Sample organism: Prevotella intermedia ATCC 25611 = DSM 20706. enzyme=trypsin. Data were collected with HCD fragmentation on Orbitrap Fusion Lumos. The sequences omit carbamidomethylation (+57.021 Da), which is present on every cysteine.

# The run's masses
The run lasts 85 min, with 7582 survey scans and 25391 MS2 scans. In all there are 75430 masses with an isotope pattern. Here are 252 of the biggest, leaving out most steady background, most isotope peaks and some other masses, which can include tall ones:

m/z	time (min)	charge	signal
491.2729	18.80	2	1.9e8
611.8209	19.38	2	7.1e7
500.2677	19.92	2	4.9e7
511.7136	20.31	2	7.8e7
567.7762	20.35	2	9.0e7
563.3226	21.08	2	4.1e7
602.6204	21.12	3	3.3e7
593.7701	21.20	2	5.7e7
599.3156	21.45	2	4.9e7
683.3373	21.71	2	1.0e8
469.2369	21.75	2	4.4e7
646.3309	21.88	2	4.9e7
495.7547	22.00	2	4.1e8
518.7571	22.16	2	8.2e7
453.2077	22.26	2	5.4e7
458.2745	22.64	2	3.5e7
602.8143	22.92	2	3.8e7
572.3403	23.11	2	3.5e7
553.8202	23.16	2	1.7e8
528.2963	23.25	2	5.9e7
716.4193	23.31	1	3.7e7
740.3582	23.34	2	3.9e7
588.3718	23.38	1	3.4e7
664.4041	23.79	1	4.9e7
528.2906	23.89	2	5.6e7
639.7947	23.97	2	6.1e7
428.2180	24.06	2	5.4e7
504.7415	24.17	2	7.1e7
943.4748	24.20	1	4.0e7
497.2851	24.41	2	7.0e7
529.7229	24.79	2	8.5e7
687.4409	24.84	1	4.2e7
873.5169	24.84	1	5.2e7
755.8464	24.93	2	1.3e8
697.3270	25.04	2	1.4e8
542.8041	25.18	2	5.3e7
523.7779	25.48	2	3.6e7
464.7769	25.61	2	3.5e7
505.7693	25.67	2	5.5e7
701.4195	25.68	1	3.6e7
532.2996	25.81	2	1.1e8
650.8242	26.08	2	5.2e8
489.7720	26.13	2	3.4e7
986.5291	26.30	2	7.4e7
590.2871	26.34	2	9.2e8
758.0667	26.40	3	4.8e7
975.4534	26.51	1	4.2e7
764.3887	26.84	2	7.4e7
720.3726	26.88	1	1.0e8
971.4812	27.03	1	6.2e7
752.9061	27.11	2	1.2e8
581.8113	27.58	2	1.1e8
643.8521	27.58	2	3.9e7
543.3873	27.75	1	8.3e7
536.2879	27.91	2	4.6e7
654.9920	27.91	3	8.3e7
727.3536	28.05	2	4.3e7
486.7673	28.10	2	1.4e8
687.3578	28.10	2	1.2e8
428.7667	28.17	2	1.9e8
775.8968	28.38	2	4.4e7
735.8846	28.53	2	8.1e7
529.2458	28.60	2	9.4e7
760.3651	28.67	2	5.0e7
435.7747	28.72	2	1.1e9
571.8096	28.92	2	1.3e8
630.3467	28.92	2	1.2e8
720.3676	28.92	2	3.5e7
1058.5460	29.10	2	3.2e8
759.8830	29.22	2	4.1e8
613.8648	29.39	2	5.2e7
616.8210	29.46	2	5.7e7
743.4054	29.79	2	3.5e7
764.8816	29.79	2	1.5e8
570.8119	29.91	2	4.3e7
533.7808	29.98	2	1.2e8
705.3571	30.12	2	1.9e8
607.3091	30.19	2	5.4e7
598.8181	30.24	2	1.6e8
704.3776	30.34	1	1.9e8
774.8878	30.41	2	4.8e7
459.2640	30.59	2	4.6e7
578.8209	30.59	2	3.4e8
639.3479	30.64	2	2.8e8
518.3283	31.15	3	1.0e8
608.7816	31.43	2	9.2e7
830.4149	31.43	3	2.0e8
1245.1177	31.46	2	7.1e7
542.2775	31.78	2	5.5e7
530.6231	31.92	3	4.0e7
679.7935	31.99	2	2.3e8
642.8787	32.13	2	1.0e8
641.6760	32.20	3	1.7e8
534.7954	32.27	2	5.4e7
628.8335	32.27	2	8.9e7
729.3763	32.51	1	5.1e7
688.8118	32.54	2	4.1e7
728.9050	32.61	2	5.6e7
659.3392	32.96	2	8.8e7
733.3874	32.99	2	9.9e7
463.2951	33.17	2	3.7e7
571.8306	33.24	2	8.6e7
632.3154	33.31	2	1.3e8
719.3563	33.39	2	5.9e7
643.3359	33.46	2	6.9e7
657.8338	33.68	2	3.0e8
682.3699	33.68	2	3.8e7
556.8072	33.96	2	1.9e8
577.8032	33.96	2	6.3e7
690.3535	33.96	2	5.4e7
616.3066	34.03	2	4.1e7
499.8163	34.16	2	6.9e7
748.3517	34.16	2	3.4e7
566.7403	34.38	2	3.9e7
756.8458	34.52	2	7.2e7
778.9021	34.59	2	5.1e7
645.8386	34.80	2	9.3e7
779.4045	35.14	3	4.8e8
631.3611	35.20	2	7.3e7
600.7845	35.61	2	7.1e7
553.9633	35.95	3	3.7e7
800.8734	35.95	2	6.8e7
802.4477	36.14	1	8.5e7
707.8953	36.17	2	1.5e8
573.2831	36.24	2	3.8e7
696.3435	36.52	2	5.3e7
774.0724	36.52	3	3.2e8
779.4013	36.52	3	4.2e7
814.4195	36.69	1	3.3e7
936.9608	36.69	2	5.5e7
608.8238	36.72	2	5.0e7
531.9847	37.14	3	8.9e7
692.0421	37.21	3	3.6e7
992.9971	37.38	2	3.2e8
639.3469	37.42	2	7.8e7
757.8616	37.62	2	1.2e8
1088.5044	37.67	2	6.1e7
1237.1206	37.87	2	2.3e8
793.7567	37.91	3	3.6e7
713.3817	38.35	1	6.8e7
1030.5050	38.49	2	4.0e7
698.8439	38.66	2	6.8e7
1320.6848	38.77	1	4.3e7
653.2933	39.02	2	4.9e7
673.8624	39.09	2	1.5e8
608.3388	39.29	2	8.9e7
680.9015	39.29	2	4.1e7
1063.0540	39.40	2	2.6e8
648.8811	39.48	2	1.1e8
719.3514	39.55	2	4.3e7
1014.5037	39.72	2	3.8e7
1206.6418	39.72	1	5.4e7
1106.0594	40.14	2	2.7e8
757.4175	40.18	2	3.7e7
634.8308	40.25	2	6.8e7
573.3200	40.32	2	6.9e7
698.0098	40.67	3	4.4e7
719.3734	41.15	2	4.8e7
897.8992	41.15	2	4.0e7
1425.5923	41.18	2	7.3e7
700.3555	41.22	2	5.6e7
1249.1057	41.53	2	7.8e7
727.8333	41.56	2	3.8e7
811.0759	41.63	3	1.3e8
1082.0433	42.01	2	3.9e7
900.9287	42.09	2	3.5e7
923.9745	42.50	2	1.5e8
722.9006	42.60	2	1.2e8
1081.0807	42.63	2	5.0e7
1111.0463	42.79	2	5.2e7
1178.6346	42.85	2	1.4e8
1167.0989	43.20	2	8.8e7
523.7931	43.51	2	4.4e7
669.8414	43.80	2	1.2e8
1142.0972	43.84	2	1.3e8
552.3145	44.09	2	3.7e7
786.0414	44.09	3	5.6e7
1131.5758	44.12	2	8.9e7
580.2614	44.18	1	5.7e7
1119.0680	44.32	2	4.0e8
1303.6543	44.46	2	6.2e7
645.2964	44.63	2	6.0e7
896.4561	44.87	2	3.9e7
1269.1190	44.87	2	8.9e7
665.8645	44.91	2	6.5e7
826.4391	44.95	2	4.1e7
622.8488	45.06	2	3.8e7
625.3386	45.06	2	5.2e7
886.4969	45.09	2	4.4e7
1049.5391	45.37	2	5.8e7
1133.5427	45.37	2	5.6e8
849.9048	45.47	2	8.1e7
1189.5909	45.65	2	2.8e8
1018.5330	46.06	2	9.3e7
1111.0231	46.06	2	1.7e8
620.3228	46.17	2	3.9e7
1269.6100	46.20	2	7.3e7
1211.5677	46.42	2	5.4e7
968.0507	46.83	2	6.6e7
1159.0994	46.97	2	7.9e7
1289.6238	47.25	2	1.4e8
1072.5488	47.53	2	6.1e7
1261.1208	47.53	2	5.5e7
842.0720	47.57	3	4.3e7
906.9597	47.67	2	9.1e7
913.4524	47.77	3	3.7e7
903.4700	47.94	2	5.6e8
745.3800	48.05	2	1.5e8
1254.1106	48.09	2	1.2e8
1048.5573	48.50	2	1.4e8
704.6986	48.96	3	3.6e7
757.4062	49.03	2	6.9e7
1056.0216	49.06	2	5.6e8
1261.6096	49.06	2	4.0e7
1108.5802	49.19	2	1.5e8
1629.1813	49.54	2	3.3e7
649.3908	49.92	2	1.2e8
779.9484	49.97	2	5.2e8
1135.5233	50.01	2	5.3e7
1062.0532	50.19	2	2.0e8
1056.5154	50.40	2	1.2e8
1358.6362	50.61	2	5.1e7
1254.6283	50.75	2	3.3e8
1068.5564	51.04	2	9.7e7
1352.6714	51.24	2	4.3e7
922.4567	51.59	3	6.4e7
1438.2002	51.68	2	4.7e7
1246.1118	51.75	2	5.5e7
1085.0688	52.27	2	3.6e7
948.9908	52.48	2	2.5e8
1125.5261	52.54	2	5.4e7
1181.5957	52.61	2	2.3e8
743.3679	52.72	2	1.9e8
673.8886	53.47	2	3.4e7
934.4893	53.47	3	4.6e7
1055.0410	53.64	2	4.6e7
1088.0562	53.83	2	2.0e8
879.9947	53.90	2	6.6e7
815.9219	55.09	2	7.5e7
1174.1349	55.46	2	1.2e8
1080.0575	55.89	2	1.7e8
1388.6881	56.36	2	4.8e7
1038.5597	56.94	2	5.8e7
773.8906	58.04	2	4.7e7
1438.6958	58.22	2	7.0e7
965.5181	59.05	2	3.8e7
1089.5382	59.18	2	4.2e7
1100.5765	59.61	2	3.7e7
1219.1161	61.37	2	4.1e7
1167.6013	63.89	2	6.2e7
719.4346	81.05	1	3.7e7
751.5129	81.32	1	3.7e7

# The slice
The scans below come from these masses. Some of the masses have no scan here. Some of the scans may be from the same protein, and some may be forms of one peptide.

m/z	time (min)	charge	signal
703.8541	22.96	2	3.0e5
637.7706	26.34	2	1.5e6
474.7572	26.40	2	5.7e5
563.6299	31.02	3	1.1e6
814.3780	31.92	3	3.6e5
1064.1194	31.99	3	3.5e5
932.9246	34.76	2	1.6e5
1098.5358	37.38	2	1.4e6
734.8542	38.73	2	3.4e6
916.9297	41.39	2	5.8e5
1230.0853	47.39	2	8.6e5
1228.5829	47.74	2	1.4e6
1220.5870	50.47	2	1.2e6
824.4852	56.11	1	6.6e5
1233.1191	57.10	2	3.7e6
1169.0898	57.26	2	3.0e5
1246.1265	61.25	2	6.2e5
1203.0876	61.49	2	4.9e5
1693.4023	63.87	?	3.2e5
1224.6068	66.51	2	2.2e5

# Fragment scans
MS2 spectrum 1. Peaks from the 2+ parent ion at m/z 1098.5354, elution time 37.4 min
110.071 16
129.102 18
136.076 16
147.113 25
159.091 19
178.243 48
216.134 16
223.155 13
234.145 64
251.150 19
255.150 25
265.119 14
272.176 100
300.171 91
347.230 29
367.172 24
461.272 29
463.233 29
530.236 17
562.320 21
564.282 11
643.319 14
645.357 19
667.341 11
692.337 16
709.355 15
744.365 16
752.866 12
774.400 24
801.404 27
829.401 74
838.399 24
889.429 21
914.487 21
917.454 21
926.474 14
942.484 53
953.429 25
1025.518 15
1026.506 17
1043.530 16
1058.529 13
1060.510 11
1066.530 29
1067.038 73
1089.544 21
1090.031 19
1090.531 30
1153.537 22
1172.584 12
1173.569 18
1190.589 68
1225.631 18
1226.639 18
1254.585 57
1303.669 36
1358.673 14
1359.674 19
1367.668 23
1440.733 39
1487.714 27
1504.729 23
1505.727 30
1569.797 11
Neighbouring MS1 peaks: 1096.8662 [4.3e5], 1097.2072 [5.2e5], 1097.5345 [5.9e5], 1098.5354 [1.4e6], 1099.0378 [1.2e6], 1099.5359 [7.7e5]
Annotation:
* 110.071 = imm. H
* 129.102 = y1-H2O
* 136.076 = imm. Y
* 147.113 = y1
* 159.091 = imm. W
* 216.134 = y2-H2O
* 223.155 = int HI-CO
* 234.145 = y2
* 251.150 = int HI
* 265.119 = int YT
* 272.176 = a2
* 300.171 = b2
* 347.230 = y3
* 367.172 = int TQH
* 461.272 = y4
* 463.233 = b3
* 530.236 = int YTQH
* 562.320 = y5
* 564.282 = b4
* 645.357 = y6-CH4SO
* 692.337 = b5
* 709.355 = y6
* 744.365 = b12²⁺
* 752.866 = y13²⁺
* 774.400 = y7-CH4SO
* 801.404 = a6
* 829.401 = b6
* 838.399 = y7
* 889.429 = y8-CH4SO
* 914.487 = a7
* 942.484 = b7
* 953.429 = y8
* 1025.518 = b8-H2O
* 1026.506 = b8-NH3
* 1043.530 = b8
* 1066.530 = parent-CH4SO²⁺
* 1067.038 = parent-CH4SO²⁺+i
* 1089.544 = y10-CH4SO
* 1090.031 = parent-NH3²⁺
* 1090.531 = parent-NH3²⁺+i
* 1153.537 = y10
* 1190.589 = y11-CH4SO
* 1225.631 = b10-H2O
* 1226.639 = b10-H2O+i
* 1254.585 = y11
* 1303.669 = y12-CH4SO
* 1358.673 = b11
* 1359.674 = b11+i
* 1367.668 = y12
* 1440.733 = y13-CH4SO
* 1487.714 = b12
* 1504.729 = y13
* 1505.727 = y13+i
Best hit: WLYTQHITSIDEM(+15.99)TNLSK
Match confidence: 99%

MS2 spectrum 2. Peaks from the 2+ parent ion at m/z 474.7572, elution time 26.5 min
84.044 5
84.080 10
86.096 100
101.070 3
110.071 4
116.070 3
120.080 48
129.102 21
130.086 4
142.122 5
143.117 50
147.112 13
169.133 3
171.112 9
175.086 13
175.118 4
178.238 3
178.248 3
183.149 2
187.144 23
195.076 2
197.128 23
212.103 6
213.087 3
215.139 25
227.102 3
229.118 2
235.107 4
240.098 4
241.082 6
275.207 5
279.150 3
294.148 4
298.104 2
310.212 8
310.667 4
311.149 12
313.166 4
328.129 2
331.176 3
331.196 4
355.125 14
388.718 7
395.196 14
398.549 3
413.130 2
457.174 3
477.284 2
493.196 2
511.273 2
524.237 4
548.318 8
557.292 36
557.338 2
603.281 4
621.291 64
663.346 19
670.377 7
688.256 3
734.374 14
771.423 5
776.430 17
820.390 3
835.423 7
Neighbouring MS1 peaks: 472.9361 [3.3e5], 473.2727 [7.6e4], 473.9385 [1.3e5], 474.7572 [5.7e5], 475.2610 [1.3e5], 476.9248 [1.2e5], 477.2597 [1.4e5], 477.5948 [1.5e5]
Annotation:
* 84.044 = imm. E-H2O
* 84.080 = imm. K-NH3
* 86.096 = imm. L/I
* 129.102 = y1-H2O
* 130.086 = y1-NH3
* 147.112 = y1
* 187.144 = a2
* 197.128 = b2-H2O
* 215.139 = b2
* 227.102 = int PE
* 279.150 = y5-CH4SO²⁺
* 294.148 = y2
* 310.212 = b3-H2O
* 311.149 = y5²⁺
* 331.196 = y3-CH4SO
* 395.196 = y3
* 524.237 = y4
* 557.292 = y5-CH4SO
* 603.281 = y5-H2O
* 621.291 = y5
* 670.377 = y6-CH4SO
* 734.374 = y6
* 771.423 = y7-CH4SO
* 835.423 = y7
Best hit: ITIPETM(+15.99)K
Match confidence: 99%

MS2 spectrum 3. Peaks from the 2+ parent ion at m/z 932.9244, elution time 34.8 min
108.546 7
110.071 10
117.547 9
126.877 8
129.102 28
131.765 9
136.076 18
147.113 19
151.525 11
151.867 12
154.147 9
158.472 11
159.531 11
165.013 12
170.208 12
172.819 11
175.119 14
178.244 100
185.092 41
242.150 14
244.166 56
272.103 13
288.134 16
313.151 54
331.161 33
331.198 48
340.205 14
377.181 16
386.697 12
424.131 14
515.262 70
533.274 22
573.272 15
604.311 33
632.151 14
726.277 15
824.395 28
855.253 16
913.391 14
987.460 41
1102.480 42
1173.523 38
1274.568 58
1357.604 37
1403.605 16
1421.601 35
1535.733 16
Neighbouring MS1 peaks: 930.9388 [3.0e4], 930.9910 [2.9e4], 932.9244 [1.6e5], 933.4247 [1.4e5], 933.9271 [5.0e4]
Annotation:
* 129.102 = y1-H2O
* 136.076 = imm. Y
* 147.113 = y1
* 185.092 = b2-H2O
* 242.150 = int QI
* 244.166 = y2
* 313.151 = b3-H2O
* 331.161 = b3
* 331.198 = y3
* 515.262 = y4-H2O
* 533.274 = y4
* 573.272 = b5-H2O
* 604.311 = y5
* 824.395 = y7
* 987.460 = y8
* 1102.480 = y9
* 1173.523 = y10
* 1274.568 = y11
* 1357.604 = y12-CH4SO
* 1403.605 = y12-H2O
* 1421.601 = y12
Best hit: TTQIM(+15.99)TADYGYAW(+15.99)SPK
Match confidence: 90%

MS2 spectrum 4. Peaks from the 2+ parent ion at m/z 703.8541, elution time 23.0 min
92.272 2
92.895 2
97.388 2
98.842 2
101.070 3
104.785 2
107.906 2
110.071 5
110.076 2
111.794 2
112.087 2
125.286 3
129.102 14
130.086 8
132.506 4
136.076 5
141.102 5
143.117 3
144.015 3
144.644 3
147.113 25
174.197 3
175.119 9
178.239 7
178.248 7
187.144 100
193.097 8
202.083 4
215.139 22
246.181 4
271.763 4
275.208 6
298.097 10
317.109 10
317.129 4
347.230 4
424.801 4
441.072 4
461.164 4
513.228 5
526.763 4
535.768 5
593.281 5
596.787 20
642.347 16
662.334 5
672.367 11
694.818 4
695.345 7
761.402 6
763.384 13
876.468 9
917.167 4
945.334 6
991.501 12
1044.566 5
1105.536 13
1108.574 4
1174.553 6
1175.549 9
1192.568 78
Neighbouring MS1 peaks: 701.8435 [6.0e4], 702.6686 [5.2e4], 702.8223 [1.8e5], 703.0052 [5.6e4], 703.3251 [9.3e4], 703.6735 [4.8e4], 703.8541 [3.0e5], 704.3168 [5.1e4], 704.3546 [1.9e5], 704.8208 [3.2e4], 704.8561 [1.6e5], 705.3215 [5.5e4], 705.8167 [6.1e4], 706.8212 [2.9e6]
Annotation:
* 129.102 = y1-H2O
* 130.086 = y1-NH3
* 147.113 = y1
* 187.144 = a2
* 202.083 = int SN
* 215.139 = b2
* 275.208 = y2
* 317.109 = int SND
* 513.228 = b5-H2O
* 596.787 = y10²⁺
* 662.334 = y5
* 695.345 = parent-NH3²⁺
* 763.384 = y6
* 876.468 = y7
* 991.501 = y8
* 1105.536 = y9
* 1174.553 = y10-H2O
* 1175.549 = y10-NH3
* 1192.568 = y10
Best hit: TISNDLTEEEKK
Match confidence: 99%

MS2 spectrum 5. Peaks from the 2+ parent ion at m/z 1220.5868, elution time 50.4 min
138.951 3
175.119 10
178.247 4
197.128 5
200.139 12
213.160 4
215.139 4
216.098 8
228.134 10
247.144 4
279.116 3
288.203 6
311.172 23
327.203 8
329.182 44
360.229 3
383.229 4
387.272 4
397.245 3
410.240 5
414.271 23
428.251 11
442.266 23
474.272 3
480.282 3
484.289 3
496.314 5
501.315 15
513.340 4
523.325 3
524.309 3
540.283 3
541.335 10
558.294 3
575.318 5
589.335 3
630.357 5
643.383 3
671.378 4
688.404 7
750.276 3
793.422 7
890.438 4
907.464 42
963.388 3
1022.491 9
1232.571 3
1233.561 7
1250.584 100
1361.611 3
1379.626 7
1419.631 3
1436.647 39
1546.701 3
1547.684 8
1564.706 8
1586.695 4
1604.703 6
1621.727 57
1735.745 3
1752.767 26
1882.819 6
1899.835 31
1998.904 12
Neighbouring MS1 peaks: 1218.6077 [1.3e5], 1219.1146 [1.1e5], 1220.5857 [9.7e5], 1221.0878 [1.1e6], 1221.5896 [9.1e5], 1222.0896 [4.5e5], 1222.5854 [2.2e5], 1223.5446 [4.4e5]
Annotation:
* 175.119 = y1
* 197.128 = b2-H2O
* 200.139 = int NI-CO
* 213.160 = int IV
* 215.139 = b2
* 216.098 = int TN
* 228.134 = int NI
* 247.144 = int VF
* 279.116 = int FM
* 288.203 = y2
* 311.172 = b3-H2O
* 327.203 = int NIV
* 329.182 = b3
* 360.229 = int IVF
* 387.272 = y3
* 414.271 = a4
* 428.251 = int TNIV
* 442.266 = b4
* 474.272 = int NIVF
* 484.289 = y4-NH3
* 501.315 = y4
* 513.340 = a5
* 523.325 = b5-H2O
* 524.309 = b5-NH3
* 541.335 = b5
* 630.357 = y5
* 671.378 = b6-NH3
* 688.404 = b6
* 750.276 = int PMDNYE
* 793.422 = y6
* 890.438 = y7-NH3
* 907.464 = y7
* 1022.491 = y8
* 1232.571 = y10-H2O
* 1233.561 = y10-NH3
* 1250.584 = y10
* 1361.611 = y11-H2O
* 1379.626 = y11
* 1419.631 = y12-NH3
* 1436.647 = y12
* 1546.701 = y13-H2O
* 1547.684 = y13-NH3
* 1564.706 = y13
* 1604.703 = y14-NH3
* 1621.727 = y14
* 1735.745 = y15-NH3
* 1752.767 = y15
* 1882.819 = y16-NH3
* 1899.835 = y16
* 1998.904 = y17
Best hit: LTNIVFMGQGEPMDNYENVLR
Match confidence: 99%

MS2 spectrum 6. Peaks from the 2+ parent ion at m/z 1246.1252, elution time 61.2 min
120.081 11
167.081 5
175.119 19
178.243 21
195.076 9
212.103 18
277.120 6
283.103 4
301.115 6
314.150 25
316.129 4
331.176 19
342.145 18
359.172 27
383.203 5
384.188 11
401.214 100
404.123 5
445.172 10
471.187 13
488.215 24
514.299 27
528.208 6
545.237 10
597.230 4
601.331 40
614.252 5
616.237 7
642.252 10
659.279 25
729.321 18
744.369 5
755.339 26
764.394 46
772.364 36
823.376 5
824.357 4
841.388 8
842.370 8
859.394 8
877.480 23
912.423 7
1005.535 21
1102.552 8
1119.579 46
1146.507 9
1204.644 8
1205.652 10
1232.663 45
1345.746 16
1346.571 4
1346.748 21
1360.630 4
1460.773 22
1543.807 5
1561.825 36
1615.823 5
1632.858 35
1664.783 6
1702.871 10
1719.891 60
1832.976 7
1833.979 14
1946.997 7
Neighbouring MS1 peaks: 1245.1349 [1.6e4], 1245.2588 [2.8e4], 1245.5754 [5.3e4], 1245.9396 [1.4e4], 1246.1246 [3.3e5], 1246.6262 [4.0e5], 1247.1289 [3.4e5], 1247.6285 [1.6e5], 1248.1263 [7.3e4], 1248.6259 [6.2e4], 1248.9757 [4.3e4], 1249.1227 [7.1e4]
Annotation:
* 120.081 = imm. F
* 175.119 = y1
* 195.076 = b2-NH3
* 212.103 = b2
* 277.120 = int FE
* 283.103 = int EGN-H2O
* 301.115 = int EGN
* 331.176 = a3
* 342.145 = b3-NH3
* 359.172 = b3
* 383.203 = y3-H2O
* 384.188 = y3-NH3
* 401.214 = y3
* 471.187 = b4-NH3
* 488.215 = b4
* 514.299 = y4
* 528.208 = b5-NH3
* 545.237 = b5
* 601.331 = y5
* 642.252 = b6-NH3
* 659.279 = b6
* 744.369 = a7
* 755.339 = b7-NH3
* 764.394 = y6
* 772.364 = b7
* 841.388 = b8-H2O
* 842.370 = b8-NH3
* 859.394 = b8
* 877.480 = y7
* 912.423 = b9-H2O
* 1005.535 = y8
* 1102.552 = y9-NH3
* 1119.579 = y9
* 1146.507 = b11
* 1232.663 = y10
* 1345.746 = y11
* 1346.748 = y11+i
* 1460.773 = y12
* 1543.807 = y13-H2O
* 1561.825 = y13
* 1615.823 = y14-NH3
* 1632.858 = y14
* 1702.871 = y15-NH3
* 1719.891 = y15
* 1832.976 = y16
* 1833.979 = y16+i
Best hit: (+26.02)-QGFEGNLSATDILNQIYSLPER
Match confidence: 80%
Not ruled out: anything else (20%)

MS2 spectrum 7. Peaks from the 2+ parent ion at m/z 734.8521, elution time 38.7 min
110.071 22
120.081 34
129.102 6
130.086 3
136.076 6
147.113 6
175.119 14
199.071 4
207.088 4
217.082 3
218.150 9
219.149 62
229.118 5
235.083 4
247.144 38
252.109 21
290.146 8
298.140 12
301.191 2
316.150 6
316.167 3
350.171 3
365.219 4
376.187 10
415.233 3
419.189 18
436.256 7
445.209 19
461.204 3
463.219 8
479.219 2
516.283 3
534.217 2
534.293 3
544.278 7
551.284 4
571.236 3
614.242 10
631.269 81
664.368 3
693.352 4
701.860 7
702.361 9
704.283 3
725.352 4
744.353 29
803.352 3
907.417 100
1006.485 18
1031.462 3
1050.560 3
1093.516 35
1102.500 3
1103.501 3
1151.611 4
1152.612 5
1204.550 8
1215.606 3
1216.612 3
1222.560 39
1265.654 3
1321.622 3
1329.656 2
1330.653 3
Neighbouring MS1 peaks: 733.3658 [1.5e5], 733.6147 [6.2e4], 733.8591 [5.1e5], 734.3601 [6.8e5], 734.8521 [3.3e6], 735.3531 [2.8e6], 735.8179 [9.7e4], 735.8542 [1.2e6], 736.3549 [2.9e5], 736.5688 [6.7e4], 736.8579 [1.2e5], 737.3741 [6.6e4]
Annotation:
* 120.081 = imm. F
* 136.076 = imm. Y
* 175.119 = y1
* 199.071 = int ES-H2O
* 217.082 = int ES
* 219.149 = a2
* 229.118 = int VE
* 247.144 = b2
* 290.146 = y2
* 298.140 = int VES-H2O
* 316.150 = int VES
* 350.171 = int SVY
* 376.187 = b3
* 419.189 = y3
* 445.209 = b4-H2O
* 463.219 = b4
* 534.217 = y4
* 544.278 = b5-H2O
* 614.242 = y5-NH3
* 631.269 = y5
* 725.352 = b6
* 744.353 = y6
* 907.417 = y7
* 1006.485 = y8
* 1093.516 = y9
* 1204.550 = y10-H2O
* 1222.560 = y10
* 1321.622 = y11
Best hit: FVESVYIPDEDR
Match confidence: 99%
Probable second peptide in the scan: HNTGFM(+15.99)VLDAFAK/2 at m/z 733.86, with y1 147.113, y2 218.150, b2 252.109, y3 365.219, y4 436.256, y5 551.284, y6 664.368, b6 704.283, b7 803.352, b9 1031.462, b10 1102.500, y11 1215.606, y12 1329.656

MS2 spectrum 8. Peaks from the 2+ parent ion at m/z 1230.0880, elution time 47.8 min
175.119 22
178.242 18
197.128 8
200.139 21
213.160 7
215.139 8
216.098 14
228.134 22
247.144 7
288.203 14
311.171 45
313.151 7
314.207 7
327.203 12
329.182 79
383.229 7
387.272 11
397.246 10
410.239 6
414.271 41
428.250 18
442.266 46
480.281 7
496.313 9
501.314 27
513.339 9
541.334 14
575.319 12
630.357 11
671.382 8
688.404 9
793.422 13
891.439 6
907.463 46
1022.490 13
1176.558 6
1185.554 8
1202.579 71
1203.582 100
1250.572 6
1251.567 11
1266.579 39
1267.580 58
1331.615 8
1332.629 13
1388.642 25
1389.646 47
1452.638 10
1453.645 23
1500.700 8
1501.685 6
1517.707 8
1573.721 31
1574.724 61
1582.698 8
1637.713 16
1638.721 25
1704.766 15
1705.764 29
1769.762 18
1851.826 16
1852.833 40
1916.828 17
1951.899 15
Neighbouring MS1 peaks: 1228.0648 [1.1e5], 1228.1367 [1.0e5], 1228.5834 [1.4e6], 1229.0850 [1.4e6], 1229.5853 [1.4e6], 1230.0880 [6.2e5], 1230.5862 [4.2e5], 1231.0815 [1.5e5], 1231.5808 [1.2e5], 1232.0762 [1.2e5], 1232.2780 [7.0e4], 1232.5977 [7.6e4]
Annotation:
* 175.119 = y1
* 197.128 = b2-H2O
* 215.139 = b2
* 288.203 = y2
* 311.171 = b3-H2O
* 327.203 = int NIV
* 329.182 = b3
* 387.272 = y3
* 414.271 = a4
* 428.250 = int TNIV
* 442.266 = b4
* 501.314 = y4
* 513.339 = a5
* 541.334 = b5
* 630.357 = y5
* 671.382 = b6-NH3
* 688.404 = b6
* 793.422 = y6
* 907.463 = y7
* 1022.490 = y8
* 1202.579 = y10-CH4SO
* 1203.582 = y10-CH4SO+i
* 1266.579 = y10
* 1267.580 = y10+i
* 1331.615 = y11-CH4SO
* 1332.629 = y11-CH4SO+i
* 1388.642 = y12-CH4SO
* 1389.646 = y12-CH4SO+i
* 1452.638 = y12
* 1453.645 = y12+i
* 1573.721 = y14-CH4SO
* 1574.724 = y14-CH4SO+i
* 1637.713 = y14
* 1638.721 = y14+i
* 1704.766 = y15-CH4SO
* 1705.764 = y15-CH4SO+i
* 1851.826 = y16-CH4SO
* 1852.833 = y16-CH4SO+i
Best hit: LTNIVFMGQGEPM(+15.99)DNYENVLR at M+3
Match confidence: 90%
Not ruled out: LTNIVFMGQ(+0.98)GEPM(+15.99)DNYENVLR at M+2 (5%)

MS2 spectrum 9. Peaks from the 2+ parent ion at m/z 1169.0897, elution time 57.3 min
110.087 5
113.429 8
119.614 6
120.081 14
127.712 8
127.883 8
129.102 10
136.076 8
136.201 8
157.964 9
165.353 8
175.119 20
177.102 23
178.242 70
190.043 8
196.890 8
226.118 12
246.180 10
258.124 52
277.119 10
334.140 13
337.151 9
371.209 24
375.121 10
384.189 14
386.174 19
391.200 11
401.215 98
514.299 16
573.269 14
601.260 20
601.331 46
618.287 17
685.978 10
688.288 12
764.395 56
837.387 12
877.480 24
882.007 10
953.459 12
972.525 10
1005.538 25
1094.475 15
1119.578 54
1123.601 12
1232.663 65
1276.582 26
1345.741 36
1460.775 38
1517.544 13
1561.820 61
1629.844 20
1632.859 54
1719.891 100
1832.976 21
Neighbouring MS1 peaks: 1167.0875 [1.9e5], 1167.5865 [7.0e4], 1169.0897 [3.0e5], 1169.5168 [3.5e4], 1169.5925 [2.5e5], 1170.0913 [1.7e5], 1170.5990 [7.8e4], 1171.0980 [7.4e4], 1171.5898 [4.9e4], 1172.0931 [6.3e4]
Annotation:
* 120.081 = imm. F
* 136.076 = imm. Y
* 175.119 = y1
* 177.102 = a2
* 277.119 = int FE
* 334.140 = b3
* 384.189 = y3-NH3
* 401.215 = y3
* 514.299 = y4
* 601.260 = b6-NH3
* 601.331 = y5
* 618.287 = b6
* 688.288 = b7-NH3
* 764.395 = y6
* 877.480 = y7
* 1005.538 = y8
* 1119.578 = y9
* 1232.663 = y10
* 1345.741 = y11
* 1460.775 = y12
* 1561.820 = y13
* 1632.859 = y14
* 1719.891 = y15
* 1832.976 = y16
Best hit: GFEGNLSATDILNQIYSLPER
Match confidence: 99%

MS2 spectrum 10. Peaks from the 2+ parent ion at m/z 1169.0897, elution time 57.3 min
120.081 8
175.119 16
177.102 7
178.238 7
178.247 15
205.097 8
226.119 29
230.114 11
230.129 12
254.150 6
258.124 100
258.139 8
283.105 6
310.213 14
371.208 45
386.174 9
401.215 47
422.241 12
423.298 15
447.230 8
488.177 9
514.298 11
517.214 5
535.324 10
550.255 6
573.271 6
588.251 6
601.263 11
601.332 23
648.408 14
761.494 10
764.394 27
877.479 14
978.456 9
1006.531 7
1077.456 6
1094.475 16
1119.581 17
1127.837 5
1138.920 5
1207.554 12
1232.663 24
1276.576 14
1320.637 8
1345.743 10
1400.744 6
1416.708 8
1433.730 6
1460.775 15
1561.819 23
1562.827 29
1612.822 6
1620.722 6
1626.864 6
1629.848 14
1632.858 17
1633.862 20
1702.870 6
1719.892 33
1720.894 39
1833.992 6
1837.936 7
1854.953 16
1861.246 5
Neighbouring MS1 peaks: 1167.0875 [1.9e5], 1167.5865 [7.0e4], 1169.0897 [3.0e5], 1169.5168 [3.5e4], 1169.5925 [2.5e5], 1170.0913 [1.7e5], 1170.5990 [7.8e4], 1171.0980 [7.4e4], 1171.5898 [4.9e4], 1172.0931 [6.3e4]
The same precursor as scan 9 and at about the same time. Shared peaks include scan 9's y7, y9, y10, y11, y12, y13, y14 and y15.
Annotation:
* 120.081 = imm. F
* 175.119 = y1
* 177.102 = a2
* 205.097 = b2
* 401.215 = y3
* 488.177 = b5-NH3
* 514.298 = y4
* 601.263 = b6-NH3
* 601.332 = y5
* 764.394 = y6
* 877.479 = y7
* 1119.581 = y9
* 1232.663 = y10
* 1345.743 = y11
* 1460.775 = y12
* 1561.819 = y13
* 1562.827 = y13+i
* 1632.858 = y14
* 1633.862 = y14+i
* 1702.870 = y15-NH3
* 1719.892 = y15
* 1720.894 = y15+i
Best hit: GFEGNLSATDILNQIYSLPER
Match confidence: 99%

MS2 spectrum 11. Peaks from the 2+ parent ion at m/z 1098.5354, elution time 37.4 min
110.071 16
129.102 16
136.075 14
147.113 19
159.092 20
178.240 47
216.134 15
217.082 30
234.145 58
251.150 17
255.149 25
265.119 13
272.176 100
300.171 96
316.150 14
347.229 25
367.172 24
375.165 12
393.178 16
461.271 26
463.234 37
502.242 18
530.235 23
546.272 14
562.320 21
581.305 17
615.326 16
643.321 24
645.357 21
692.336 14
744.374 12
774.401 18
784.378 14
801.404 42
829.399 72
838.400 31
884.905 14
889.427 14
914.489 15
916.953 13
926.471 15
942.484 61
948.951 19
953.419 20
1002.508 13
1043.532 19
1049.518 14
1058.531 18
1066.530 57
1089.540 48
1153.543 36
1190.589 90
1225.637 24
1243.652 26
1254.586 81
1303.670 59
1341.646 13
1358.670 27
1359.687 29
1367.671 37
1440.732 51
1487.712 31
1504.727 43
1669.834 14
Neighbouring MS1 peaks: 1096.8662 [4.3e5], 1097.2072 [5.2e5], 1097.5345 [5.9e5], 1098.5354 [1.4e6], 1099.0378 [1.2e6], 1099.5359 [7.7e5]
Same precursor as scan 1 and at about the same time. Shared peaks include that scan's y4, y5, y7, y8, y10, y11, y12 and y13.
Annotation:
* 110.071 = imm. H
* 129.102 = y1-H2O
* 136.075 = imm. Y
* 147.113 = y1
* 159.092 = imm. W
* 216.134 = y2-H2O
* 234.145 = y2
* 251.150 = int HI
* 265.119 = int YT
* 272.176 = a2
* 300.171 = b2
* 316.150 = int SID
* 347.229 = y3
* 367.172 = int TQH
* 375.165 = int YTQ-H2O
* 393.178 = int YTQ
* 461.271 = y4
* 463.234 = b3
* 530.235 = int YTQH
* 546.272 = b4-H2O
* 562.320 = y5
* 645.357 = y6-CH4SO
* 692.336 = b5
* 774.401 = y7-CH4SO
* 801.404 = a6
* 829.399 = b6
* 838.400 = y7
* 889.427 = y8-CH4SO
* 914.489 = a7
* 916.953 = y16-CH4SO²⁺
* 942.484 = b7
* 948.951 = y16²⁺
* 953.419 = y8
* 1002.508 = y9-CH4SO
* 1043.532 = b8
* 1066.530 = parent-CH4SO²⁺
* 1089.540 = parent-H2O²⁺
* 1153.543 = y10
* 1190.589 = y11-CH4SO
* 1225.637 = b10-H2O
* 1243.652 = b10
* 1254.586 = y11
* 1303.670 = y12-CH4SO
* 1341.646 = b11-NH3
* 1358.670 = b11
* 1367.671 = y12
* 1440.732 = y13-CH4SO
* 1487.712 = b12
* 1504.727 = y13
* 1669.834 = y15-CH4SO
Best hit: WLYTQHITSIDEM(+15.99)TNLSK
Match confidence: 99%

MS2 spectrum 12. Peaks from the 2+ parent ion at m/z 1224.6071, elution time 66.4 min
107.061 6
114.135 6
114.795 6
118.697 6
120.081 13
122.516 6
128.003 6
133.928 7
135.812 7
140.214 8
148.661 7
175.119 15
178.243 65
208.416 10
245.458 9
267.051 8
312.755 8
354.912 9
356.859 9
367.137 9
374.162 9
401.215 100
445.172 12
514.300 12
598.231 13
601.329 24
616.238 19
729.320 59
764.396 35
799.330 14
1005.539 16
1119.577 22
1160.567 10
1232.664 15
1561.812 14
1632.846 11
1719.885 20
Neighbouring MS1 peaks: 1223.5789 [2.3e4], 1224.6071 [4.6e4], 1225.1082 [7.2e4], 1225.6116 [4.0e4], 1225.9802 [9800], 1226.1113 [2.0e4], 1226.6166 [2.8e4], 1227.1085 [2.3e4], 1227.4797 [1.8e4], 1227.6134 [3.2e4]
Relative to scan 9, the neutral mass is about 111.03 Da heavier. Shared peaks include that scan's y5, y6, y8, y9, y10, y13, y14 and y15. Moved by the same mass: that scan's b3 to 445.172 (b4 here), b6 to 729.320 (b7 here).
Annotation:
* 120.081 = imm. F
* 175.119 = y1
* 401.215 = y3
* 445.172 = b4
* 514.300 = y4
* 598.231 = b6-H2O
* 601.329 = y5
* 616.238 = b6
* 729.320 = b7
* 764.396 = y6
* 799.330 = b8-NH3
* 1005.539 = y8
* 1119.577 = y9
* 1160.567 = y21-NH3²⁺
* 1232.664 = y10
* 1561.812 = y13
* 1632.846 = y14
* 1719.885 = y15
Best hit: (-17.03)-QGFEGNLSATDILNQIYSLPER
Match confidence: 99%

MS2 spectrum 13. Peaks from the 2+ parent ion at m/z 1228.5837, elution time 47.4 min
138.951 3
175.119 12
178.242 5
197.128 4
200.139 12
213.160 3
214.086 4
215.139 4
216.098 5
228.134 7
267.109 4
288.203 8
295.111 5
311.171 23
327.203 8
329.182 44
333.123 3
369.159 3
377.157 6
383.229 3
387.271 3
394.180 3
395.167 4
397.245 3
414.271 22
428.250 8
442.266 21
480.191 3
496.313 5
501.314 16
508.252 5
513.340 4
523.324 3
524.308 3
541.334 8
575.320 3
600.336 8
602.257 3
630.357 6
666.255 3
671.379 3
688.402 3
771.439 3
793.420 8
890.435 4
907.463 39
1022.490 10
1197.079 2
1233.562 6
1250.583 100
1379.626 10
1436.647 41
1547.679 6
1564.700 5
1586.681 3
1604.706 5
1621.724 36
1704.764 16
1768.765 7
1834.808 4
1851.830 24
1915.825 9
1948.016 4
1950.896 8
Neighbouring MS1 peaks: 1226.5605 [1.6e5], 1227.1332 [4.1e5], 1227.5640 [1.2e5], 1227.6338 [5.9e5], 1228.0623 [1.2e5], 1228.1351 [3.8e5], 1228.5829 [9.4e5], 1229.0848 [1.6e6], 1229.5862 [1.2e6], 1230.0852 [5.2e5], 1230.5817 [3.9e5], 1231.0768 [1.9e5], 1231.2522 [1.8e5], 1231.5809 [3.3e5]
Relative to scan 5, this peptide measures about 15.99 Da heavier. The peaks in common include scan 5's y6, y7, y8, y10, y11, y12, y13 and y14. Shifted by that mass: scan 5's y15 to 1768.765, y16 to 1915.825.
Annotation:
* 175.119 = y1
* 197.128 = b2-H2O
* 200.139 = int NI-CO
* 213.160 = int IV
* 215.139 = b2
* 216.098 = int TN
* 228.134 = int NI
* 288.203 = y2
* 295.111 = int FM(+15.99)
* 311.171 = b3-H2O
* 327.203 = int NIV
* 329.182 = b3
* 333.123 = int M(+15.99)GQ
* 387.271 = y3
* 394.180 = int VFM(+15.99)
* 414.271 = a4
* 428.250 = int TNIV
* 442.266 = b4
* 480.191 = int FM(+15.99)GQ
* 501.314 = y4
* 513.340 = a5
* 523.324 = b5-H2O
* 524.308 = b5-NH3
* 541.334 = b5
* 630.357 = y5
* 671.379 = b6-NH3
* 688.402 = b6
* 771.439 = b7-CH4SO
* 793.420 = y6
* 890.435 = y7-NH3
* 907.463 = y7
* 1022.490 = y8
* 1233.562 = y10-NH3
* 1250.583 = y10
* 1379.626 = y11
* 1436.647 = y12
* 1547.679 = y13-NH3
* 1564.700 = y13
* 1604.706 = y14-NH3
* 1621.724 = y14
* 1704.764 = y15-CH4SO
* 1768.765 = y15
* 1851.830 = y16-CH4SO
* 1915.825 = y16
* 1950.896 = y17-CH4SO
Best hit: LTNIVFM(+15.99)GQGEPMDNYENVLR
Match confidence: 99%

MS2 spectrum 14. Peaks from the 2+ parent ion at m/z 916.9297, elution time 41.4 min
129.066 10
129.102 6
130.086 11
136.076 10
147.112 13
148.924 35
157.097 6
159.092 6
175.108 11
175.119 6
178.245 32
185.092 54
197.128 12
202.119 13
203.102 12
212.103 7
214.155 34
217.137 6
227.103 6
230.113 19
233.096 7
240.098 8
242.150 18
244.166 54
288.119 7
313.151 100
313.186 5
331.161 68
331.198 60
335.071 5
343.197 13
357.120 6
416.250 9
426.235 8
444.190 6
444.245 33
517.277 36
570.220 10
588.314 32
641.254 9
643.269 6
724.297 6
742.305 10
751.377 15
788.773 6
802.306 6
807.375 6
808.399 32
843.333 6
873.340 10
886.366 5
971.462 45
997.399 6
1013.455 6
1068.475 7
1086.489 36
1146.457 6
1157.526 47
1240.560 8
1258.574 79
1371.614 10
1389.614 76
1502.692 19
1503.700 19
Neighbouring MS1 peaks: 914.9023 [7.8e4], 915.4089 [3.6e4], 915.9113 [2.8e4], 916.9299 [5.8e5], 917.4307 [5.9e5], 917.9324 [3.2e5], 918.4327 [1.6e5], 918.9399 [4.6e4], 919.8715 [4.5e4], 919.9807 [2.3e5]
Relative to scan 3, the neutral mass is about 31.99 Da lighter. Recurring here: scan 3's b3, y1, y2 and y3. Shifted by that mass: that scan's y12 to 1389.614.
Annotation:
* 129.102 = y1-H2O
* 130.086 = y1-NH3
* 136.076 = imm. Y
* 147.112 = y1
* 159.092 = imm. W
* 175.108 = a2
* 185.092 = b2-H2O
* 202.119 = int TQ-CO
* 203.102 = b2
* 212.103 = int TQ-H2O
* 214.155 = int QI-CO
* 230.113 = int TQ
* 233.096 = int MT
* 242.150 = int QI
* 244.166 = y2
* 288.119 = int TAD
* 313.151 = b3-H2O
* 313.186 = y3-H2O
* 331.161 = b3
* 331.198 = y3
* 343.197 = int TQI
* 416.250 = a4
* 426.235 = b4-H2O
* 444.245 = b4
* 517.277 = y4
* 588.314 = y5
* 751.377 = y6
* 807.375 = y14-NH3²⁺
* 808.399 = y7
* 971.462 = y8
* 1068.475 = y9-H2O
* 1086.489 = y9
* 1157.526 = y10
* 1240.560 = y11-H2O
* 1258.574 = y11
* 1371.614 = y12-H2O
* 1389.614 = y12
Best hit: TTQIMTADYGYAWSPK
Match confidence: 99%

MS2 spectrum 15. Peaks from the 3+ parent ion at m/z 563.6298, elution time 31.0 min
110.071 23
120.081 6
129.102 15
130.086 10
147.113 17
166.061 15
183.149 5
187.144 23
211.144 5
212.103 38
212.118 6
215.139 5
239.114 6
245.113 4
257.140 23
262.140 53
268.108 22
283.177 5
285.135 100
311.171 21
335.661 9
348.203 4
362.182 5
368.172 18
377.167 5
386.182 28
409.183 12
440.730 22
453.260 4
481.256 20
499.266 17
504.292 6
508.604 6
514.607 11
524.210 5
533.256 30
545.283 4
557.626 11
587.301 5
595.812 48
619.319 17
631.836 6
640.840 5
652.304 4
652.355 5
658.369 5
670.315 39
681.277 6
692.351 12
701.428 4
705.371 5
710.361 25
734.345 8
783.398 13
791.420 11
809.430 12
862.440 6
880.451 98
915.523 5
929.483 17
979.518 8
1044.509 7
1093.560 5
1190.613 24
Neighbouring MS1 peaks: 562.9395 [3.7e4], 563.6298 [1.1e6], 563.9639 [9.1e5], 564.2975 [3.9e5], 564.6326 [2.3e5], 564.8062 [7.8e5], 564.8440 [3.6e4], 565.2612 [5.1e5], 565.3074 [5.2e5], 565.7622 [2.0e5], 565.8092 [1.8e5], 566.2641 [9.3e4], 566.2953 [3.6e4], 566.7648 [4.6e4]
Annotation:
* 110.071 = imm. H
* 120.081 = imm. F
* 129.102 = y1-H2O
* 130.086 = y1-NH3
* 147.113 = y1
* 183.149 = int IP-CO
* 187.144 = int TI-CO
* 211.144 = int IP
* 212.103 = int PN
* 215.139 = int TI
* 239.114 = int HT
* 245.113 = y2-NH3
* 257.140 = a2
* 262.140 = y2
* 285.135 = b2
* 311.171 = int PNV
* 335.661 = y6²⁺
* 348.203 = int PLH
* 368.172 = b3-H2O
* 377.167 = y3
* 386.182 = b3
* 409.183 = int HGVD
* 440.730 = y8²⁺
* 481.256 = b4-H2O
* 499.266 = b4
* 504.292 = int PLHGV
* 514.607 = y14³⁺
* 533.256 = y5
* 557.626 = parent-H2O³⁺
* 587.301 = y11-NH3²⁺
* 595.812 = y11²⁺
* 619.319 = int PLHGVD
* 652.304 = y6-H2O
* 652.355 = y12²⁺
* 658.369 = int PNVPLH
* 670.315 = y6
* 692.351 = b6-H2O
* 705.371 = b13-H2O²⁺
* 710.361 = b6
* 783.398 = y7
* 791.420 = b7-H2O
* 809.430 = b7
* 862.440 = y8-H2O
* 880.451 = y8
* 979.518 = y9
* 1093.560 = y10
* 1190.613 = y11
Best hit: FHTIPNVPLHGVDDK
Match confidence: 99%

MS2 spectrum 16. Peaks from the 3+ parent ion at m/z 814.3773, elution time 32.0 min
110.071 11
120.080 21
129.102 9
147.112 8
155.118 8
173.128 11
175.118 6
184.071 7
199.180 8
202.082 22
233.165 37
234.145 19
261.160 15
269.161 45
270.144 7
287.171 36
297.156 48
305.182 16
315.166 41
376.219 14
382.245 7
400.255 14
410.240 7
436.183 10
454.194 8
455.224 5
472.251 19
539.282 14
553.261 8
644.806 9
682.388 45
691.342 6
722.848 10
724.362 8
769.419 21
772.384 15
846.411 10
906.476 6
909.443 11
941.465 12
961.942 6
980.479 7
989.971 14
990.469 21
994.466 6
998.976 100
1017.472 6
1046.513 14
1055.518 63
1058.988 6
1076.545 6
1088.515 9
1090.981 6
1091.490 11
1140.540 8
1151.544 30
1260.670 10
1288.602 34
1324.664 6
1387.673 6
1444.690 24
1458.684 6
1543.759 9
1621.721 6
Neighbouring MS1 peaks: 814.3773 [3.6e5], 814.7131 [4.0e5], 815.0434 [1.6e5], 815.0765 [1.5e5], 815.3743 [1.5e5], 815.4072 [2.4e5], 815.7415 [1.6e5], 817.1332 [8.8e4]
Annotation:
* 110.071 = imm. H
* 120.080 = imm. F
* 175.118 = y1
* 233.165 = a2
* 261.160 = b2
* 455.224 = y4-NH3
* 472.251 = y4
* 682.388 = y6
* 769.419 = y7
* 772.384 = y14-NH3²⁺
* 906.476 = y8
* 961.942 = y17²⁺
* 1017.472 = y18-H2O²⁺
* 1058.988 = y19-CH4SO²⁺
* 1076.545 = y10-CH4SO
* 1090.981 = y19²⁺
* 1091.490 = y19²⁺+i
* 1140.540 = y10
* 1260.670 = y12-CH4SO
* 1324.664 = y12
* 1543.759 = y14-NH3
Best hit: FLEESDCHVAISM(+15.99)HSPIPAER
Match confidence: 90%

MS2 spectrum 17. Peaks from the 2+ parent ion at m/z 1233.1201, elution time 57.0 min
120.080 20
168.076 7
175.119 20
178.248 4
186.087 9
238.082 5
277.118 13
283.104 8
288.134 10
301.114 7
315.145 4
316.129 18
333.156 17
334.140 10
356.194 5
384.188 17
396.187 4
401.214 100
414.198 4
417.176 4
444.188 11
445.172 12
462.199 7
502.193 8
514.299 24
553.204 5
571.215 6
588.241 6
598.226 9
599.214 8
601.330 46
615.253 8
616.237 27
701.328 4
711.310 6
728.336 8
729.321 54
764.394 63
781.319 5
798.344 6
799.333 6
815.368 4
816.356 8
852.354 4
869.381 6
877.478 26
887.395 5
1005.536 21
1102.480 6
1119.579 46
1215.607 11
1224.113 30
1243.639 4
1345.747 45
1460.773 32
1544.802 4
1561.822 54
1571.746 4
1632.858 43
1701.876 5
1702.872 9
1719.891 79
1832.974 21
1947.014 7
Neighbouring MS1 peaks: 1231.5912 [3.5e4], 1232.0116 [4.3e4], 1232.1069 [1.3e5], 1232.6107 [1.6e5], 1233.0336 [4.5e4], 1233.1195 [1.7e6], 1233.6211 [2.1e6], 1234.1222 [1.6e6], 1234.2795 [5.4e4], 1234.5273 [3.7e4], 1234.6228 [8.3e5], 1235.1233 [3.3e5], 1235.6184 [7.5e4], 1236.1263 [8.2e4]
Relative to scan 12, this peptide measures about 17.03 Da heavier. Shared peaks include that scan's y4, y5, y6, y8, y9, y13, y14 and y15. Shifted by that mass: scan 12's b4 to 462.199.
Annotation:
* 120.080 = imm. F
* 168.076 = b2-H2O
* 175.119 = y1
* 186.087 = b2
* 277.118 = int FE
* 283.104 = int EGN-H2O
* 301.114 = int EGN
* 315.145 = b3-H2O
* 316.129 = b3-NH3
* 333.156 = b3
* 334.140 = int GFE
* 356.194 = int LNQ
* 384.188 = y3-NH3
* 401.214 = y3
* 414.198 = int EGNL
* 444.188 = b4-H2O
* 445.172 = b4-NH3
* 462.199 = b4
* 502.193 = b5-NH3
* 514.299 = y4
* 601.330 = y5
* 615.253 = b6-H2O
* 616.237 = b6-NH3
* 728.336 = b7-H2O
* 729.321 = b7-NH3
* 764.394 = y6
* 815.368 = b8-H2O
* 816.356 = b8-NH3
* 877.478 = y7
* 887.395 = b9-NH3
* 1005.536 = y8
* 1102.480 = b11-H2O
* 1119.579 = y9
* 1224.113 = parent-H2O²⁺
* 1345.747 = y11
* 1460.773 = y12
* 1544.802 = y13-NH3
* 1561.822 = y13
* 1571.746 = b15-NH3
* 1632.858 = y14
* 1702.872 = y15-NH3
* 1719.891 = y15
* 1832.974 = y16
* 1947.014 = y17
Best hit: QGFEGNLSATDILNQIYSLPER
Match confidence: 99%

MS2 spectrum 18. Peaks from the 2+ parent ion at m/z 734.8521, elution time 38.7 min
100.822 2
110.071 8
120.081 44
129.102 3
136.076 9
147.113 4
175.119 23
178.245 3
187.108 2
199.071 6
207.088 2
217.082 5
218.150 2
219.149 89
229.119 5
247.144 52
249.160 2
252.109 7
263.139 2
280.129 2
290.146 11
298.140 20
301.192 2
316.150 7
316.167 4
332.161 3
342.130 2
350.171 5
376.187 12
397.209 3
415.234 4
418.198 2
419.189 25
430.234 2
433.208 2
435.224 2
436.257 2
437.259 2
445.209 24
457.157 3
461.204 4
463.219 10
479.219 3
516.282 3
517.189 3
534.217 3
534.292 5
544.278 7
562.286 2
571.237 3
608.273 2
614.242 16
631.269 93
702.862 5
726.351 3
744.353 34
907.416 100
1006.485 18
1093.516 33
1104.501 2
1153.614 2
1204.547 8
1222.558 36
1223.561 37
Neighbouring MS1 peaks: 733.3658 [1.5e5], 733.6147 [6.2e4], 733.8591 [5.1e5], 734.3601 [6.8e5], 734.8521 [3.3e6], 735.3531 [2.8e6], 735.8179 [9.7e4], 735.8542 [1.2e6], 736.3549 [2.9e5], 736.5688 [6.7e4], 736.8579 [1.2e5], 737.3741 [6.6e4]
The same precursor as scan 7 and at about the same time. Recurring here: scan 7's y3, y4, y5, y6, y7, y8, y9 and y10.
Annotation:
* 120.081 = imm. F
* 136.076 = imm. Y
* 175.119 = y1
* 187.108 = int SV
* 199.071 = int ES-H2O
* 217.082 = int ES
* 219.149 = a2
* 229.119 = int VE
* 247.144 = b2
* 263.139 = int VY
* 290.146 = y2
* 298.140 = int VES-H2O
* 316.150 = int VES
* 332.161 = int SVY-H2O
* 342.130 = int PDE
* 350.171 = int SVY
* 376.187 = b3
* 419.189 = y3
* 435.224 = a4
* 445.209 = b4-H2O
* 457.157 = int PDED
* 463.219 = b4
* 517.189 = y4-NH3
* 534.217 = y4
* 534.292 = a5
* 544.278 = b5-H2O
* 562.286 = b5
* 614.242 = y5-NH3
* 631.269 = y5
* 744.353 = y6
* 907.416 = y7
* 1006.485 = y8
* 1093.516 = y9
* 1204.547 = y10-H2O
* 1222.558 = y10
* 1223.561 = y10+i
Best hit: FVESVYIPDEDR
Match confidence: 99%

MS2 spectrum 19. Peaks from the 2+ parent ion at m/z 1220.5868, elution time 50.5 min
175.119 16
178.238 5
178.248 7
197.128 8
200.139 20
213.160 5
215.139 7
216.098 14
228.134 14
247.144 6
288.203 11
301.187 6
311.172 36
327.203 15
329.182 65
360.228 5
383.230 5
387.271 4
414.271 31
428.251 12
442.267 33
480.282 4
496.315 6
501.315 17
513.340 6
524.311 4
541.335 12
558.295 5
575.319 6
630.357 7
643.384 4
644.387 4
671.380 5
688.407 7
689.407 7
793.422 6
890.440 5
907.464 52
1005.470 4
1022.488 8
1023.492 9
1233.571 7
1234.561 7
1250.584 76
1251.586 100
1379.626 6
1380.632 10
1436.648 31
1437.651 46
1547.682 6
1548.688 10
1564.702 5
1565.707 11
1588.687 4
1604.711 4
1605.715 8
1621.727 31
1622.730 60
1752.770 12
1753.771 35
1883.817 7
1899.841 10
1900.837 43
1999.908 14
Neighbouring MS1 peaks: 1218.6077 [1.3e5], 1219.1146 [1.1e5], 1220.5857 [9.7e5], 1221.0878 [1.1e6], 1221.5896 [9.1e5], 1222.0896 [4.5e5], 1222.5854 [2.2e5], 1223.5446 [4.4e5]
The same precursor as scan 5 and at about the same time. Shared peaks include that scan's y8, y10, y11, y12, y13, y14, y15 and y16.
Annotation:
* 175.119 = y1
* 197.128 = b2-H2O
* 200.139 = int NI-CO
* 213.160 = int IV
* 215.139 = b2
* 216.098 = int TN
* 228.134 = int NI
* 247.144 = int VF
* 288.203 = y2
* 301.187 = a3
* 311.172 = b3-H2O
* 327.203 = int NIV
* 329.182 = b3
* 360.228 = int IVF
* 387.271 = y3
* 414.271 = a4
* 428.251 = int TNIV
* 442.267 = b4
* 501.315 = y4
* 513.340 = a5
* 524.311 = b5-NH3
* 541.335 = b5
* 630.357 = y5
* 671.380 = b6-NH3
* 688.407 = b6
* 793.422 = y6
* 890.440 = y7-NH3
* 907.464 = y7
* 1005.470 = y8-NH3
* 1022.488 = y8
* 1023.492 = y8+i
* 1250.584 = y10
* 1251.586 = y10+i
* 1379.626 = y11
* 1380.632 = y11+i
* 1436.648 = y12
* 1437.651 = y12+i
* 1547.682 = y13-NH3
* 1548.688 = y13-NH3+i
* 1564.702 = y13
* 1604.711 = y14-NH3
* 1621.727 = y14
* 1622.730 = y14+i
* 1752.770 = y15
* 1899.841 = y16
Best hit: LTNIVFMGQGEPMDNYENVLR
Match confidence: 99%

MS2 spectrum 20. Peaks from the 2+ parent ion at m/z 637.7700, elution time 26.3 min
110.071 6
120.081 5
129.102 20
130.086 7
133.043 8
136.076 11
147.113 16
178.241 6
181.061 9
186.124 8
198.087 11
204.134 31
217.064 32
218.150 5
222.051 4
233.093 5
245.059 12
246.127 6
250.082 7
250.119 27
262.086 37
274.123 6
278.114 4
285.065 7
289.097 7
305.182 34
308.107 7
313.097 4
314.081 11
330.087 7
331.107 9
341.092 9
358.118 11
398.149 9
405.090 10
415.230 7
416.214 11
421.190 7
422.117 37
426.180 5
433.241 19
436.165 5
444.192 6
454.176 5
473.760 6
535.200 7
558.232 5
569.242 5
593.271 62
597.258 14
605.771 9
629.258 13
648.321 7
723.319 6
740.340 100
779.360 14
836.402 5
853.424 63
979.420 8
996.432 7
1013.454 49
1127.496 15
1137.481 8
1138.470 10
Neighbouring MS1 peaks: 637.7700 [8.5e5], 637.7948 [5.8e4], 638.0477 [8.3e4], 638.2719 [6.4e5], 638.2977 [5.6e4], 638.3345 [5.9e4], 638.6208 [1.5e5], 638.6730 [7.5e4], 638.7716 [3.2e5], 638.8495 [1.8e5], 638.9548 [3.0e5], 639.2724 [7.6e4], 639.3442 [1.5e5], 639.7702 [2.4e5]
Annotation:
* 120.081 = imm. F
* 129.102 = y1-H2O
* 130.086 = y1-NH3
* 133.043 = imm. C(cam)
* 147.113 = y1
* 186.124 = y2-H2O
* 198.087 = b2-CH4SO
* 204.134 = y2
* 245.059 = b2-NH3
* 246.127 = int CL-CO
* 262.086 = b2
* 274.123 = int CL
* 289.097 = int CQ
* 305.182 = y3
* 308.107 = int FC
* 358.118 = b3-CH4SO
* 405.090 = b3-NH3
* 415.230 = y4-H2O
* 416.214 = y4-NH3
* 421.190 = int CLF
* 422.117 = b3
* 433.241 = y4
* 436.165 = int FCQ
* 535.200 = b4
* 593.271 = y5
* 605.771 = parent-CH4SO²⁺
* 629.258 = parent-NH3²⁺
* 723.319 = y6-NH3
* 740.340 = y6
* 836.402 = y7-NH3
* 853.424 = y7
* 996.432 = y8-NH3
* 1013.454 = y8
* 1127.496 = y9
Best hit: M(+15.99)NCLFCQTGK
Match confidence: 99%

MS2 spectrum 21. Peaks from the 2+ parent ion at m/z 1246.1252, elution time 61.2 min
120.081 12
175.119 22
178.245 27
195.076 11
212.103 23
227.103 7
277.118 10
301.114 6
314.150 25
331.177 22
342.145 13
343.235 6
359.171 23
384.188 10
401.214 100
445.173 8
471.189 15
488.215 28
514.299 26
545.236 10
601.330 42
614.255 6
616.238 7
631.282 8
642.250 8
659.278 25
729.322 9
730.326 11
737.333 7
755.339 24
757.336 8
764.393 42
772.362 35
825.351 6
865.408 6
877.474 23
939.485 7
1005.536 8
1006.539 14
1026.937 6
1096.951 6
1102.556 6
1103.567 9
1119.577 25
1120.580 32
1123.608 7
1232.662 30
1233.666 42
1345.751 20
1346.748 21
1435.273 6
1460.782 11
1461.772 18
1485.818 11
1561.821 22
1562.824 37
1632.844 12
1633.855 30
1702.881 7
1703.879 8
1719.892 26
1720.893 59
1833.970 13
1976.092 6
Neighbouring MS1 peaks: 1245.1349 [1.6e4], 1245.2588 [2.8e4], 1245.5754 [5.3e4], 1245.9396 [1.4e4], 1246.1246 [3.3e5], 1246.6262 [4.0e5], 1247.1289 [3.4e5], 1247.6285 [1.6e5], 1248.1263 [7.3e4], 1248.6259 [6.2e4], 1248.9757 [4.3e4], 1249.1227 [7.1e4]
Relative to scan 17, the neutral mass is about 26.01 Da heavier. The peaks in common include scan 17's y7, y8, y9, y11, y12, y13, y14 and y15. Moved by the same mass: scan 17's b2 to 212.103, b3 to 359.171, b4 to 488.215.
Annotation:
* 120.081 = imm. F
* 175.119 = y1
* 195.076 = b2-NH3
* 212.103 = b2
* 227.103 = int PE
* 277.118 = int FE
* 301.114 = int EGN
* 331.177 = a3
* 342.145 = b3-NH3
* 359.171 = b3
* 384.188 = y3-NH3
* 401.214 = y3
* 471.189 = b4-NH3
* 488.215 = b4
* 514.299 = y4
* 545.236 = b5
* 601.330 = y5
* 631.282 = a6
* 642.250 = b6-NH3
* 659.278 = b6
* 755.339 = b7-NH3
* 764.393 = y6
* 772.362 = b7
* 877.474 = y7
* 1005.536 = y8
* 1102.556 = y9-NH3
* 1119.577 = y9
* 1120.580 = y9+i
* 1232.662 = y10
* 1233.666 = y10+i
* 1345.751 = y11
* 1346.748 = y11+i
* 1460.782 = y12
* 1561.821 = y13
* 1562.824 = y13+i
* 1632.844 = y14
* 1719.892 = y15
Best hit: (+26.02)-QGFEGNLSATDILNQIYSLPER
Match confidence: 90%

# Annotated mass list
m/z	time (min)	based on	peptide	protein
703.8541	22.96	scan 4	TISNDLTEEEKK	Uroporphyrinogen-III synthase (A0A0H5BIS4)
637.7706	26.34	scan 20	M(+15.99)NCLFCQTGK	rlmN
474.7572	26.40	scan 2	ITIPETM(+15.99)K	Uroporphyrinogen-III synthase (A0A0H5BIS4)
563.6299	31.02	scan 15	FHTIPNVPLHGVDDK	rlmN
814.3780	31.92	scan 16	FLEESDCHVAISM(+15.99)HSPIPAER	rlmN
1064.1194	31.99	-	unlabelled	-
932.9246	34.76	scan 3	TTQIM(+15.99)TADYGYAW(+15.99)SPK	rlmN
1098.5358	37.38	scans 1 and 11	WLYTQHITSIDEM(+15.99)TNLSK	rlmN
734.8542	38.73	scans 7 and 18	FVESVYIPDEDR	rlmN
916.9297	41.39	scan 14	TTQIMTADYGYAWSPK	rlmN
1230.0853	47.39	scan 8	LTNIVFMGQGEPM(+15.99)DNYENVLR at M+3	rlmN
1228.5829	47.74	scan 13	LTNIVFM(+15.99)GQGEPMDNYENVLR	rlmN
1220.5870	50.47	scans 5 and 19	LTNIVFMGQGEPMDNYENVLR	rlmN
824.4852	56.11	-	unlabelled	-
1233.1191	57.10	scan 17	QGFEGNLSATDILNQIYSLPER	rlmN
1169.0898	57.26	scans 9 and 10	GFEGNLSATDILNQIYSLPER	rlmN
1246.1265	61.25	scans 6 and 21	(+26.02)-QGFEGNLSATDILNQIYSLPER	rlmN
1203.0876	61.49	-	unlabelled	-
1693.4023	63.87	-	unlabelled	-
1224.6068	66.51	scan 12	(-17.03)-QGFEGNLSATDILNQIYSLPER	rlmN

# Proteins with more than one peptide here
- Scans 1, 3, 5, 7, 8, 9, 10, 11, 12, 13, 14, 15, 16, 17, 18, 19, 20 and 21: 9 peptides of Probable dual-specificity RNA methyltransferase RlmN (rlmN, A0A2A6EC22). These scans cover residues 36-53, 92-103, 116-147, 150-186, 202-222 and 288-302 of its 346 residues. Scan 6 may belong here too.
- Scans 2 and 4: 2 peptides of Uroporphyrinogen-III synthase (CTI16_11750, A0A0H5BIS4). These scans cover residues 79-86 and 163-174 of its 249 residues.